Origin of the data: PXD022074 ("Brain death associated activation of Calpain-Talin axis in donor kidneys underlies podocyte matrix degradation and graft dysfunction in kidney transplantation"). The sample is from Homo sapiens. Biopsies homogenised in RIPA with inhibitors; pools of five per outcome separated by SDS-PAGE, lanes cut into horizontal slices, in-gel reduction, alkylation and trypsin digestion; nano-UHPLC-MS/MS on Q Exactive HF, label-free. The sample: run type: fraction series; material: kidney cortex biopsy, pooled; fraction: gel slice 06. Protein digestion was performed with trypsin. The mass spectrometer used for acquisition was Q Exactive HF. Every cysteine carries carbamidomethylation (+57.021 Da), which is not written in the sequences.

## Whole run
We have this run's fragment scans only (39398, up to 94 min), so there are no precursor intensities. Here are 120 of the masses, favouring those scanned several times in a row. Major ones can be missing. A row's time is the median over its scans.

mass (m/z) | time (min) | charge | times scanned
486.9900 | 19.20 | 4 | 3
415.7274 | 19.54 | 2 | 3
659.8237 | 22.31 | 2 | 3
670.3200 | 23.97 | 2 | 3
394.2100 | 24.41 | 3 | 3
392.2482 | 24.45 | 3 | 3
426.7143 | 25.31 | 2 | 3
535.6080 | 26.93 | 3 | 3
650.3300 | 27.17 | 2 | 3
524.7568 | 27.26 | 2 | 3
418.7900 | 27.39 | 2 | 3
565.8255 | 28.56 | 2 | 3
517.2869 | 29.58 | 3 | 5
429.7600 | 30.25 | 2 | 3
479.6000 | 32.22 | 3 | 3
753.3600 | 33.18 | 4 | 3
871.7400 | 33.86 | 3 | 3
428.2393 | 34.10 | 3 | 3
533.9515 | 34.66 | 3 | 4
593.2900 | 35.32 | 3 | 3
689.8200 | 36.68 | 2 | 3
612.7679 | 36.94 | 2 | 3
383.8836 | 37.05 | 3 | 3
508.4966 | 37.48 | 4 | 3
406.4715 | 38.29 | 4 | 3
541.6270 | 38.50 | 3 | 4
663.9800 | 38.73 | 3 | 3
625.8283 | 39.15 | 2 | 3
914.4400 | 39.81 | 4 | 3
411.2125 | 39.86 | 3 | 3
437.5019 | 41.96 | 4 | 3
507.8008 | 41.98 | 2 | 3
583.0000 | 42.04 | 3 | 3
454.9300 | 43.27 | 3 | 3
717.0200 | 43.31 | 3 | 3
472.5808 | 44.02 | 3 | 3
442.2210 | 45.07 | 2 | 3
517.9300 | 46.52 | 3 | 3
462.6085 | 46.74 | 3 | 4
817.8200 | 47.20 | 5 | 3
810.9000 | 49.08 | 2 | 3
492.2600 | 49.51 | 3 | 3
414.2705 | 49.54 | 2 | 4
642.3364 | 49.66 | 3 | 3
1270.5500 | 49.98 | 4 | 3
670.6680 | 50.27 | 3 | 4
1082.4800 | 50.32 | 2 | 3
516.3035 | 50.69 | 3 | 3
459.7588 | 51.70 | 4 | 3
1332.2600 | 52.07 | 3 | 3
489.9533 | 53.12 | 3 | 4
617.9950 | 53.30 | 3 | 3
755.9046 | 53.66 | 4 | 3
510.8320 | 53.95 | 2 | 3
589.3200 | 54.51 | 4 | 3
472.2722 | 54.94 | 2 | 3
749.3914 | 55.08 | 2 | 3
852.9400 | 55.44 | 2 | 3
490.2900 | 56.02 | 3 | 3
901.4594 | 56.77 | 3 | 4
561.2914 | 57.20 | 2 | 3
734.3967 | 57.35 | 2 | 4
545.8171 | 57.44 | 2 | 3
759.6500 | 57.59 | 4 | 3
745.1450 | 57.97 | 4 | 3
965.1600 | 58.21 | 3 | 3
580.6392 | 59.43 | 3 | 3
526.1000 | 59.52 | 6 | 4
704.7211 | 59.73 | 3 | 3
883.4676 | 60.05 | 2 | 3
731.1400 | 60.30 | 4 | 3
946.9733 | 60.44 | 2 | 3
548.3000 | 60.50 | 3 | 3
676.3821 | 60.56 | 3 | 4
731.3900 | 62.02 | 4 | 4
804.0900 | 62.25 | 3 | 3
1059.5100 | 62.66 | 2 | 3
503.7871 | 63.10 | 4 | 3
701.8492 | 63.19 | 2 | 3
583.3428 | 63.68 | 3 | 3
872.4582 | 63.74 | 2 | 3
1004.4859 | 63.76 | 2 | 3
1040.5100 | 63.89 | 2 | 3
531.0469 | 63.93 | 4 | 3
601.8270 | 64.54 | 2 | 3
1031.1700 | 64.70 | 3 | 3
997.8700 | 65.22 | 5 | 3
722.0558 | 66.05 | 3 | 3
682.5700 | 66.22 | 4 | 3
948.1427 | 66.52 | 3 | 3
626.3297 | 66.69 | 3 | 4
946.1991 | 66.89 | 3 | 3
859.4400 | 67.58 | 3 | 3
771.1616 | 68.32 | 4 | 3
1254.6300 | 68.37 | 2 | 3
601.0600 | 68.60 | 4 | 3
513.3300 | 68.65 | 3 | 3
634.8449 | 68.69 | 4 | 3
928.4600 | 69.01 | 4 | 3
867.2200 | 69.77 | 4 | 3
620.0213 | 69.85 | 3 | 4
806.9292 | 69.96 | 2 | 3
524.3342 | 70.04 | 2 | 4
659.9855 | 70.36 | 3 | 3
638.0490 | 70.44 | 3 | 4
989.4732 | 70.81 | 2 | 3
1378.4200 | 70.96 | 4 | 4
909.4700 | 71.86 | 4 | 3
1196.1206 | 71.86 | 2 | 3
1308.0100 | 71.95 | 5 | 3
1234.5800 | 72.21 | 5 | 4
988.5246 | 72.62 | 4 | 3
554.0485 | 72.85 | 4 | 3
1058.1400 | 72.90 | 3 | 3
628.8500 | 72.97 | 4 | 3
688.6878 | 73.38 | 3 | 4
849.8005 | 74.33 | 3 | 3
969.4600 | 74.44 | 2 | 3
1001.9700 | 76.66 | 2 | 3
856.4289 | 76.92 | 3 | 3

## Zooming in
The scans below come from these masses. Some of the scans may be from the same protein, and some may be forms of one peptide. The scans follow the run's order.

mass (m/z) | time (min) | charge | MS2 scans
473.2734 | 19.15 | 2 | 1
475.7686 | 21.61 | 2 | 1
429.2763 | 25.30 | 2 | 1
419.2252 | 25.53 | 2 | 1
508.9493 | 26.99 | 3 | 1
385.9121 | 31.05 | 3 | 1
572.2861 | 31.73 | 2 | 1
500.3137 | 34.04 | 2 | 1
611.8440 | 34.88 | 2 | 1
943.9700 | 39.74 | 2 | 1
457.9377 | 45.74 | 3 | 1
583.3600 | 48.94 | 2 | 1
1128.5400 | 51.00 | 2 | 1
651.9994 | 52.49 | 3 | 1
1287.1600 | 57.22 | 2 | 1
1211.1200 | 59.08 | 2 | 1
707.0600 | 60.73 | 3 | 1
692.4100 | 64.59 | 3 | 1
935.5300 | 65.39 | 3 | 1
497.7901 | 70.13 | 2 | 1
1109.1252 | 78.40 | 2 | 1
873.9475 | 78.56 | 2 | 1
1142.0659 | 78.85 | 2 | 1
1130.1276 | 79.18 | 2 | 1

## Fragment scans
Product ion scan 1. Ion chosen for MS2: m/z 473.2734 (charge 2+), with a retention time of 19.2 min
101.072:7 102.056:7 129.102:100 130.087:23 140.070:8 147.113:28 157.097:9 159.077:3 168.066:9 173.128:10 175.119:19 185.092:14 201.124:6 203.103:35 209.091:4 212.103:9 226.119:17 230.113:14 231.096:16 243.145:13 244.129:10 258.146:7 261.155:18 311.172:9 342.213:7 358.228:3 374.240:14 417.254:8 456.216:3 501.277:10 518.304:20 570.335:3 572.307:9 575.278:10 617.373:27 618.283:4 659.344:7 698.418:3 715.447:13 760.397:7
Peak identities: 102.06 immonium E; 129.10 y1-H2O; 130.09 y1-NH3; 147.11 y1; 203.10 a2; 231.10 b2; 243.15 y2-H2O; 244.13 y2-NH3; 261.16 y2; 342.21 internal NKV; 358.23 y6++; 374.24 y3; 456.22 b4-NH3; 572.31 b5; 698.42 y6-NH3; 715.45 y6
Peptide matches: {"TENKVLNK": 0.99}
Protein: WASH complex subunit 4 (WASHC4, Q2M389)

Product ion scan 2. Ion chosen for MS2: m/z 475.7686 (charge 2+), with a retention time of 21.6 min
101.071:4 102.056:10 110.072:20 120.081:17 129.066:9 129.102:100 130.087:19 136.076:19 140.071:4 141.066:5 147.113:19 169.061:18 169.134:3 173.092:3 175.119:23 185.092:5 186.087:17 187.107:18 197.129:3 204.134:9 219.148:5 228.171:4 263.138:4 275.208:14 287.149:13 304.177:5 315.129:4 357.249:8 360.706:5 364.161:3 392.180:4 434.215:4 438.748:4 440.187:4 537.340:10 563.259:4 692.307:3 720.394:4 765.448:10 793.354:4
Peak identities: 101.07 immonium Q; 102.06 immonium E; 129.10 y1-H2O; 130.09 y1-NH3; 136.08 immonium Y; 147.11 y1; 169.06 b2-NH3; 186.09 b2; 275.21 y2; 315.13 b3; 357.25 y3-NH3; 392.18 internal EVY; 438.75 y7-NH3++; 537.34 y4; 765.45 y6
Peptide matches: {"GQEVYVKK": 0.99}
Protein: Angiopoietin-1 receptor (TEK, Q02763)

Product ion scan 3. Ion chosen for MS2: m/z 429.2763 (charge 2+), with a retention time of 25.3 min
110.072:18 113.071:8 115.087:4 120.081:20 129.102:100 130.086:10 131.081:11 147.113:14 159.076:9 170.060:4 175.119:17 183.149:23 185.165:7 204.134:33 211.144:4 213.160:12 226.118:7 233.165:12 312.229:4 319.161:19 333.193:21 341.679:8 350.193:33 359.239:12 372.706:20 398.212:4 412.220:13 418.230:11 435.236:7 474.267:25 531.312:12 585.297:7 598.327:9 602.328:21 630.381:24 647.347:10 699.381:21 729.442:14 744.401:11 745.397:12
Peak identities: 129.10 y1-H2O; 130.09 y1-NH3; 147.11 y1; 204.13 y2; 211.14 b2-NH3; 312.23 internal VVL; 319.16 y3; 418.23 y4; 531.31 y5; 630.38 y6
Peptide matches: {"KVVLVDGK": 0.99}
Protein: Ankyrin repeat and SAM domain-containing protein 1A (ANKS1A, Q92625)

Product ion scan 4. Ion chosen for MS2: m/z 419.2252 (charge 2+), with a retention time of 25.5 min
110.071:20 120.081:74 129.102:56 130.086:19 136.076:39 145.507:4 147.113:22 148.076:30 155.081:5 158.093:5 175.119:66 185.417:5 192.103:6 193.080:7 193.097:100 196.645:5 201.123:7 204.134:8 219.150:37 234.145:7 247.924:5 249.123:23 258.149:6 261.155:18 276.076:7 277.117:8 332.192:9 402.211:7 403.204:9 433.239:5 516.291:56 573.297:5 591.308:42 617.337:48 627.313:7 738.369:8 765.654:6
Peak identities: 120.08 immonium F; 129.10 y1-H2O; 130.09 y1-NH3; 147.11 y1; 204.13 y2; 219.15 a2; 261.16 y3; 332.19 y4; 433.24 y5; 573.30 y7-H2O; 591.31 y7; 738.37 y8
Peptide matches: {"VFGTTAGGK": 0.99}
Protein: Hamartin (TSC1, Q92574)

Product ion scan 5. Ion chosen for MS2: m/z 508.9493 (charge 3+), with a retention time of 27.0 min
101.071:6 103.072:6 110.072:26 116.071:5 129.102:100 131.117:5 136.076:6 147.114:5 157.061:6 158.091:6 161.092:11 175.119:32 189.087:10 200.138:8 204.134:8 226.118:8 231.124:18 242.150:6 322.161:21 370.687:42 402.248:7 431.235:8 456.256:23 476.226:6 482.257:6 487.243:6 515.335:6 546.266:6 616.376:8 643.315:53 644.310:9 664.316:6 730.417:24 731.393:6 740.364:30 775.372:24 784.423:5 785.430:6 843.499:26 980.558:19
Peak identities: 110.07 immonium H; 158.09 y1-NH3; 161.09 a2; 175.12 y1; 189.09 b2; 402.25 y3; 515.34 y4; 616.38 y5; 664.32 b6-H2O; 730.42 y6; 843.50 y7; 980.56 y8
Peptide matches: {"TSNNKHLNTINIR": 0.90}
Protein: WASH complex subunit 4 (WASHC4, Q2M389)

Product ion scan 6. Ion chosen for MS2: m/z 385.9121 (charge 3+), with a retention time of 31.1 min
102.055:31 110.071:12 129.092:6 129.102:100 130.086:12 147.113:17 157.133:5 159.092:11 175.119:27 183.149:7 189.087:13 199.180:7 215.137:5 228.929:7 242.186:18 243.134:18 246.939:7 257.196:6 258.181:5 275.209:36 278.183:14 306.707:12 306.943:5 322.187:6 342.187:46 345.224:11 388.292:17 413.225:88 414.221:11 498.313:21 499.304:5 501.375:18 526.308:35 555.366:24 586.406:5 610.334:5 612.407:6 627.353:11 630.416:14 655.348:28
Peak identities: 102.06 immonium E; 129.10 y1-H2O; 130.09 y1-NH3; 147.11 y1; 215.14 internal LE-CO; 242.19 internal IK; 243.13 internal LE; 257.20 y2-H2O; 258.18 y2-NH3; 275.21 y2; 306.71 y5-H2O++; 342.19 b3; 388.29 y3; 413.23 b4; 498.31 a5; 501.38 y4; 526.31 b5; 612.41 y5-H2O; 627.35 a6; 630.42 y5; 655.35 b6
Peptide matches: {"RQGALELIKK": 0.99}
Protein: Complement C3 (C3, P01024)

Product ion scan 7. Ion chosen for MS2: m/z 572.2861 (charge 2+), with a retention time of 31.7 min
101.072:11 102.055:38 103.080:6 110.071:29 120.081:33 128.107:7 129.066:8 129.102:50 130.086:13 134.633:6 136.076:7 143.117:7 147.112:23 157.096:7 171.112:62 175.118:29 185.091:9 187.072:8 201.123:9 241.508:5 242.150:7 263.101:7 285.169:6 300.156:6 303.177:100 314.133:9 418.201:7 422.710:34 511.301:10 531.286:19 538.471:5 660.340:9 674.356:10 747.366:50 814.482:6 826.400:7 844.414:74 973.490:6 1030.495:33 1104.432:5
Peak identities: 101.07 immonium Q; 102.06 immonium E; 143.12 a2; 157.10 internal PS-CO; 171.11 b2; 175.12 y1; 185.09 internal PS; 187.07 internal GE; 300.16 b3; 303.18 y2; 314.13 internal EPS; 418.20 y3; 422.71 y7++; 531.29 y4; 747.37 y6; 826.40 y7-H2O; 844.41 y7
Peptide matches: {"LGEPSEIDQR": 0.99}
Protein: WASH complex subunit 4 (WASHC4, Q2M389)

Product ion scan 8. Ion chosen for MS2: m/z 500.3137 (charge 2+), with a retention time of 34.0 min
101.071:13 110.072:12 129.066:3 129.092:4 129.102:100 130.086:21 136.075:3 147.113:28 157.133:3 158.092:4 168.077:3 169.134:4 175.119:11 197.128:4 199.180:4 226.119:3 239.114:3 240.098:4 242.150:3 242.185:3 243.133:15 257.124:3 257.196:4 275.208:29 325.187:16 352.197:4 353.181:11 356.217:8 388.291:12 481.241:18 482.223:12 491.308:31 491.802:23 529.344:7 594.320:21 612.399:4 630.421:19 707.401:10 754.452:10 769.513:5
Against scan 6, this peptide measures about 156.10 Da lighter. Shared peaks include that scan's y1, y2, y3 and y5. Shifted by that mass: that scan's b4 to 257.12 (b3 here).
Peak identities: 101.07 a1; 129.07 internal GA; 129.10 y1-H2O; 130.09 y1-NH3; 147.11 y1; 158.09 a2; 168.08 b2-H2O; 239.11 b3-H2O; 240.10 b3-NH3; 242.15 internal GAL; 242.19 internal IK; 243.13 internal LE; 257.12 b3; 257.20 y2-H2O; 275.21 y2; 352.20 b4-H2O; 353.18 b4-NH3; 356.22 internal LEL; 388.29 y3; 481.24 b5-H2O; 482.22 b5-NH3; 491.31 parent-H2O++; 491.80 parent-NH3++; 594.32 b6-H2O; 630.42 y5; 707.40 b7-H2O
Peptide matches: {"QGALELIKK": 0.99}
Protein: Complement C3 (C3, P01024)

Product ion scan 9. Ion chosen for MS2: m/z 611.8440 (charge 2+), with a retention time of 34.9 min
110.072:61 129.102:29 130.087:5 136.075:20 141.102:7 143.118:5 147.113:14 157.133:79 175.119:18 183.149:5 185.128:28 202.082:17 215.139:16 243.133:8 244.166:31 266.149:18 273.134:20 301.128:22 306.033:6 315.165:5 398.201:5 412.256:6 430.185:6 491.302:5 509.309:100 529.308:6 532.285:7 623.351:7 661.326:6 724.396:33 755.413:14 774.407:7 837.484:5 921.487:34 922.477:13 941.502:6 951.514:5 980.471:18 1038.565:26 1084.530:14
Peak identities: 129.10 y1-H2O; 130.09 y1-NH3; 147.11 y1; 157.13 a2; 185.13 b2; 202.08 internal SN; 215.14 internal LT; 244.17 y2; 266.15 internal PPA; 315.17 internal ISN; 412.26 y4; 509.31 y5; 623.35 y6; 724.40 y7; 837.48 y8; 1038.57 y10
Peptide matches: {"AISNLTNPPAPK": 0.99}
Protein: Chloride channel protein ClC-Kb (CLCNKB, P51801) (or a close relative)

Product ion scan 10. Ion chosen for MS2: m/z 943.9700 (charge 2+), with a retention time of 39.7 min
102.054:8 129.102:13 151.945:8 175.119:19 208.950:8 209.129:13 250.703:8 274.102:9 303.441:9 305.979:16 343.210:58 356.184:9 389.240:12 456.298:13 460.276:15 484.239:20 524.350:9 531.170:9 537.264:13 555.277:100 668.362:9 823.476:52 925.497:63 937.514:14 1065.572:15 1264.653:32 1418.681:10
Peak identities: none made
Peptide matches: no confident match

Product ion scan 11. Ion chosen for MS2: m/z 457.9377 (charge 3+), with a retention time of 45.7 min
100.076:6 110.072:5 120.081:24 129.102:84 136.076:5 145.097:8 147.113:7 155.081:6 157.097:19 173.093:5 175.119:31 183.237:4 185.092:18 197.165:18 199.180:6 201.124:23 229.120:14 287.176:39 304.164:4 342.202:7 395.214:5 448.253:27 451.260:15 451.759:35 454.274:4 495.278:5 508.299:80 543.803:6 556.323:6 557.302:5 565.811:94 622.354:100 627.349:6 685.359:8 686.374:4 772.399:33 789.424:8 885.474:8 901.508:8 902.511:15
Peak identities: 175.12 y1; 201.12 internal IS; 229.12 internal LD; 287.18 y4++; 304.16 y2; 342.20 internal LDL; 395.21 y6++; 448.25 b8-NH3++; 451.76 y7++; 508.30 y8++; 556.32 y4-NH3; 557.30 y9-NH3++; 565.81 y9++; 622.35 y10++; 685.36 y5-NH3; 772.40 y6-NH3; 789.42 y6; 885.47 y7-NH3; 902.51 y7
Peptide matches: {"KLDLISELRER": 0.99}
Protein: WASH complex subunit 4 (WASHC4, Q2M389)

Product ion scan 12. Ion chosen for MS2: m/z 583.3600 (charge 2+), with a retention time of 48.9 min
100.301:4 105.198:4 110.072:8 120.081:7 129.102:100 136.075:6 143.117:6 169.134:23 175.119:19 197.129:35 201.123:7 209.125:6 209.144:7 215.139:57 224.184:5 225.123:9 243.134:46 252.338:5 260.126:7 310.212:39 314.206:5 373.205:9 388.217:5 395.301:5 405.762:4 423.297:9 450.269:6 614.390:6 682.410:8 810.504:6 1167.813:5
Peak identities: none made
Peptide matches: no confident match

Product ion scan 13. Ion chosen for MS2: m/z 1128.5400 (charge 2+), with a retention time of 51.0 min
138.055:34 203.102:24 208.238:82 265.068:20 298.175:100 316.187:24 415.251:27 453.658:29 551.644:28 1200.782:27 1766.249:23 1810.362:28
Peak identities: 203.10 b2; 298.18 b3-H2O; 316.19 b3; 415.25 b4
Peptide matches: {"TTIVSVEDWEKGANTSTTSSAA isolated at M+1": 0.55, "none of these": 0.45}
Protein: E3 ubiquitin-protein ligase RNF123 (RNF123, Q5XPI4), if the peptide is right

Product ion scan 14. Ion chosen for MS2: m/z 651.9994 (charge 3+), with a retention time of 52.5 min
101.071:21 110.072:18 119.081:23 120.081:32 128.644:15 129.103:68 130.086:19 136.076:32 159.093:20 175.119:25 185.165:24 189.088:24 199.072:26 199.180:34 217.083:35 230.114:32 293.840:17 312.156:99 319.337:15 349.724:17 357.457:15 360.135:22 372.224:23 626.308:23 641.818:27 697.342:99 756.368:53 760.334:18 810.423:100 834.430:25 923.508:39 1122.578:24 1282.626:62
Peak identities: 101.07 immonium Q; 129.10 y1-H2O; 130.09 y1-NH3; 136.08 immonium Y; 189.09 a2; 199.07 b2-H2O; 217.08 b2; 230.11 internal TQ; 312.16 b3-H2O; 626.31 y4; 641.82 y10++; 697.34 y5; 756.37 y12++; 810.42 y6; 923.51 y7; 1282.63 y10
Peptide matches: {"DTLITQCAQILACYRK": 0.90}
Protein: Protein transport protein Sec24C (SEC24C, P53992)

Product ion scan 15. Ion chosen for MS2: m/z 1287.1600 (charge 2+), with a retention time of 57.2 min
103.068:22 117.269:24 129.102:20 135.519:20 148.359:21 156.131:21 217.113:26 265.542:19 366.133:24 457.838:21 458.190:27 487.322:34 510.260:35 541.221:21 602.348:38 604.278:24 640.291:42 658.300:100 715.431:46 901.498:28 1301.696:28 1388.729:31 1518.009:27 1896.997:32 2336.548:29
Peak identities: none made
Peptide matches: no confident match

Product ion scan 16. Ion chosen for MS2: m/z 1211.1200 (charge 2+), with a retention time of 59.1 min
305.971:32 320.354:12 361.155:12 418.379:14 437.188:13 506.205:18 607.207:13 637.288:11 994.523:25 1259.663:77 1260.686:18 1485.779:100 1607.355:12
Peak identities: 361.16 b3; 437.19 internal ICY; 506.21 b4-H2O; 994.52 y10; 1259.66 y13; 1485.78 y15
Peptide matches: {"SICYLLGQPEPPAPGTALPAPDR isolated at M+1": 0.60, "none of these": 0.40}
Protein: E3 ubiquitin-protein ligase RNF123 (RNF123, Q5XPI4), if the peptide is right

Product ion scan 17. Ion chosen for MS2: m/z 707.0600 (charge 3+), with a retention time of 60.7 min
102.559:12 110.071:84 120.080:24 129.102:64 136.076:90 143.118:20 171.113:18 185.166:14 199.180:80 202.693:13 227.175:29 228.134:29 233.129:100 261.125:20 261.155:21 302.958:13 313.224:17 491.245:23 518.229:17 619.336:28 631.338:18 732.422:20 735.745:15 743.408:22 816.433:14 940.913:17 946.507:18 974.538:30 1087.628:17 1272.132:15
Peak identities: 129.10 y1-H2O; 136.08 immonium Y; 199.18 a2; 227.18 b2; 261.16 y2; 491.25 y4; 619.34 y5; 631.34 y16+++; 732.42 y6; 743.41 y13-NH3++; 816.43 y14++; 946.51 y16++; 974.54 y8; 1087.63 y9
Peptide matches: {"LLPYEQSSLLELIKTENK isolated at M+1": 0.90}
Protein: WASH complex subunit 4 (WASHC4, Q2M389)

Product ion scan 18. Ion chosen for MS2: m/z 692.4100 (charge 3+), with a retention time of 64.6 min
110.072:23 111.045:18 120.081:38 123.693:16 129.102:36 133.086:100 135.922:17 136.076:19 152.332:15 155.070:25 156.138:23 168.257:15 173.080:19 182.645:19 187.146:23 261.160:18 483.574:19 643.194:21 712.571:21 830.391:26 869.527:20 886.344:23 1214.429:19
Peak identities: 110.07 immonium H; 120.08 immonium F; 129.10 y1-H2O; 136.08 immonium Y; 187.15 y3++; 261.16 b4++
Peptide matches: {"KYKTFIQDHLVSLQILK isolated at M+1": 0.60, "none of these": 0.40}
Protein: Isoform 12 of Titin (TTN, Q8WZ42-12) (or a close relative), if the peptide is right

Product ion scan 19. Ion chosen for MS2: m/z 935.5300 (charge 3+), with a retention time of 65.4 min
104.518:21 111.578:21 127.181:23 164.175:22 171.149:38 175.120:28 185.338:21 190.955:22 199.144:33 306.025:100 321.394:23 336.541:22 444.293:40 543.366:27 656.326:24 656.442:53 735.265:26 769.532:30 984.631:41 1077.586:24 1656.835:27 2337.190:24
Peak identities: 171.15 a2; 175.12 y1; 199.14 b2; 444.29 y4; 543.37 y5; 656.44 y6; 769.53 y7; 984.63 y9
Peptide matches: {"VVTSTDVAKYPLVESTESQILVGIVR isolated at M+1": 0.90}
Protein: Chloride channel protein ClC-Kb (CLCNKB, P51801)

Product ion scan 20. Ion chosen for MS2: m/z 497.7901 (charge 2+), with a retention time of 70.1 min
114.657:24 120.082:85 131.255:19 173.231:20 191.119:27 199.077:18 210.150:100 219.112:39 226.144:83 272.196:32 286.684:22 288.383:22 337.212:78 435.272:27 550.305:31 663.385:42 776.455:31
Peak identities: 120.08 immonium F; 191.12 a2; 219.11 b2; 435.27 y3; 550.31 y4; 663.39 y5; 776.46 y6
Peptide matches: {"AFILDLFR": 0.99}
Protein: Solute carrier family 22 member 4 (SLC22A4, Q9H015)

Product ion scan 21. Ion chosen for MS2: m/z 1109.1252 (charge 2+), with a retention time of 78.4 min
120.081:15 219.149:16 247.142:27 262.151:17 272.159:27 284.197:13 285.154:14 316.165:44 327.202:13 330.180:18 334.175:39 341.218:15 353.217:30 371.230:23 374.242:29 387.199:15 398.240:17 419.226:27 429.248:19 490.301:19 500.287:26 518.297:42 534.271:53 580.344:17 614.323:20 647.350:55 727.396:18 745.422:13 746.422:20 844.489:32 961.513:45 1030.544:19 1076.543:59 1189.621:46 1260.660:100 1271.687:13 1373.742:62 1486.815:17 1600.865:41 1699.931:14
Peak identities: 120.08 immonium F; 219.15 a2; 247.14 b2; 272.16 internal SLA; 284.20 internal LAV; 285.15 internal AVN; 316.17 b3-H2O; 327.20 internal VNL; 334.18 b3; 341.22 internal NLI; 371.23 internal SLAV; 374.24 y4; 398.24 internal LAVN; 419.23 internal FSLA; 429.25 b4-H2O; 490.30 a5; 500.29 b5-H2O; 518.30 b5; 534.27 y5; 647.35 y6; 746.42 y7; 844.49 b8; 961.51 y9; 1076.54 y10; 1189.62 y11; 1260.66 y12; 1373.74 y13; 1486.82 y14; 1600.87 y15; 1699.93 y16
Peptide matches: {"VFSLAVNLIAIDSQVLCGAVK": 0.99}
Protein: Complement C3 (C3, P01024)

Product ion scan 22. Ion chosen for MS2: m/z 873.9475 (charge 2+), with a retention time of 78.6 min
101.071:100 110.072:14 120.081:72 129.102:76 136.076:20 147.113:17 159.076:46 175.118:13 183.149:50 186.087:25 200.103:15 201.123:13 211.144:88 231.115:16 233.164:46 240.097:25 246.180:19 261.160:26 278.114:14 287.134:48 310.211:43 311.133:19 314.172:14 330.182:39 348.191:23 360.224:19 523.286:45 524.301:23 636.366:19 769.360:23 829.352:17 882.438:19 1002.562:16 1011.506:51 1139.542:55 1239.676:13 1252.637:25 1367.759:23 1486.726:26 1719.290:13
Peak identities: 101.07 immonium Q; 120.08 immonium F; 175.12 y1; 233.16 a2; 261.16 b2; 330.18 b3-H2O; 348.19 b3; 769.36 y6; 882.44 y7; 1011.51 y8; 1139.54 y9; 1252.64 y10; 1486.73 y12
Peptide matches: {"FISFLQELSCFVTR": 0.99}
Protein: WASH complex subunit 4 (WASHC4, Q2M389)

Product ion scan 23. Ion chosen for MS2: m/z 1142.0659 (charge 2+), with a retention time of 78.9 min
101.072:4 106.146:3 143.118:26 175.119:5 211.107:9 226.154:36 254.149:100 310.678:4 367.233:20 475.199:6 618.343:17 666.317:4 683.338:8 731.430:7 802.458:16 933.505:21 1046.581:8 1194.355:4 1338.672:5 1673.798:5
Peak identities: 101.07 immonium Q; 226.15 a2; 254.15 b2; 367.23 b3; 618.34 y5; 666.32 b6-NH3; 683.34 b6; 731.43 y6; 802.46 y7; 933.51 y8; 1046.58 y9
Peptide matches: {"(+26.02)-VQLSNDFDEYIMAIEQTIK": 0.85, "none of these": 0.15}
Protein: Complement C3 (C3, P01024)

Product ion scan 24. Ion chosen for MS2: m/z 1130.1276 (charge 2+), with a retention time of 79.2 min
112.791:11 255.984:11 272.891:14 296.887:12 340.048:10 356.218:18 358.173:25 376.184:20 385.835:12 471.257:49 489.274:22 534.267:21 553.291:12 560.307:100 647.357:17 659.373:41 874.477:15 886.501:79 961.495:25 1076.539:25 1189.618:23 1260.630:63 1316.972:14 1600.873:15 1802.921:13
Against scan 21, this peptide measures about 42.00 Da heavier. Shared peaks include that scan's y5, y6, y10, y11 and y15. Moved by the same mass: scan 21's b3 to 376.18, b5 to 560.31, b8 to 886.50.
Peak identities: 358.17 b3-H2O; 376.18 b3; 471.26 b4-H2O; 489.27 b4; 534.27 y5; 560.31 b5; 647.36 y6; 659.37 b6; 874.48 y8; 886.50 b8; 1076.54 y10; 1189.62 y11; 1600.87 y15
Peptide matches: {"(+42.01)-VFSLAVNLIAIDSQVLCGAVK": 0.90}
Protein: Complement C3 (C3, P01024)

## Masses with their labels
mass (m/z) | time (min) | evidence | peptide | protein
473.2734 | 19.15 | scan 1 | TENKVLNK | WASHC4
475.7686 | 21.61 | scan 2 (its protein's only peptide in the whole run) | GQEVYVKK | TEK (rests on one peptide)
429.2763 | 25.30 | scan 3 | KVVLVDGK | ANKS1A
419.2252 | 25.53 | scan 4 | VFGTTAGGK | TSC1
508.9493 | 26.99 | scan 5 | TSNNKHLNTINIR | WASHC4
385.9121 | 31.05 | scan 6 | RQGALELIKK | C3
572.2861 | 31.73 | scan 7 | LGEPSEIDQR | WASHC4
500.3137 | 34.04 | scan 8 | QGALELIKK | C3
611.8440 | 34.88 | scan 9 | AISNLTNPPAPK | CLCNKB (or a close relative)
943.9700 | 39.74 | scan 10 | unknown | -
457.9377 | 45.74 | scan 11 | KLDLISELRER | WASHC4
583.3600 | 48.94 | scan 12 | unknown | -
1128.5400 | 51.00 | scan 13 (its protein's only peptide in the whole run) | TTIVSVEDWEKGANTSTTSSAA isolated at M+1 (uncertain) | RNF123, if the peptide is right (rests on one peptide)
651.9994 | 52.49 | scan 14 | DTLITQCAQILACYRK | SEC24C
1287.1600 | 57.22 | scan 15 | unknown | -
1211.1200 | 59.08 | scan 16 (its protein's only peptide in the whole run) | SICYLLGQPEPPAPGTALPAPDR isolated at M+1 (uncertain) | RNF123, if the peptide is right (rests on one peptide)
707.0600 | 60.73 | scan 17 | LLPYEQSSLLELIKTENK isolated at M+1 | WASHC4
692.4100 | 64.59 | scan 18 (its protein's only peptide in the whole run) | KYKTFIQDHLVSLQILK isolated at M+1 (uncertain) | TTN (or a close relative), if the peptide is right (rests on one peptide)
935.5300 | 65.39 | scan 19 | VVTSTDVAKYPLVESTESQILVGIVR isolated at M+1 | CLCNKB
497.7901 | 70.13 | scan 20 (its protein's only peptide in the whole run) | AFILDLFR | SLC22A4 (rests on one peptide)
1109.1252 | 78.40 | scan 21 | VFSLAVNLIAIDSQVLCGAVK | C3
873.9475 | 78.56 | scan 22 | FISFLQELSCFVTR | WASHC4
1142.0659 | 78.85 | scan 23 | (+26.02)-VQLSNDFDEYIMAIEQTIK | C3
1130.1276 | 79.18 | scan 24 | (+42.01)-VFSLAVNLIAIDSQVLCGAVK | C3

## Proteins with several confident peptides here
- Scans 1, 5, 7, 11, 17 and 22: 6 peptides of WASH complex subunit 4 (WASHC4, Q2M389). These scans cover residues 68-89, 140-153, 303-312, 586-596 and 809-821 of its 1173 residues.
- Scans 6, 8, 21, 23 and 24: 4 peptides of Complement C3 (C3, P01024). These scans cover residues 1042-1051, 1085-1105 and 1552-1570 of its 1663 residues.
- Scans 9 and 19: 2 peptides of Chloride channel protein ClC-Kb (CLCNKB, P51801). These scans cover residues 570-595 and 676-687 of its 687 residues. 1 of the peptides could also come from a close relative.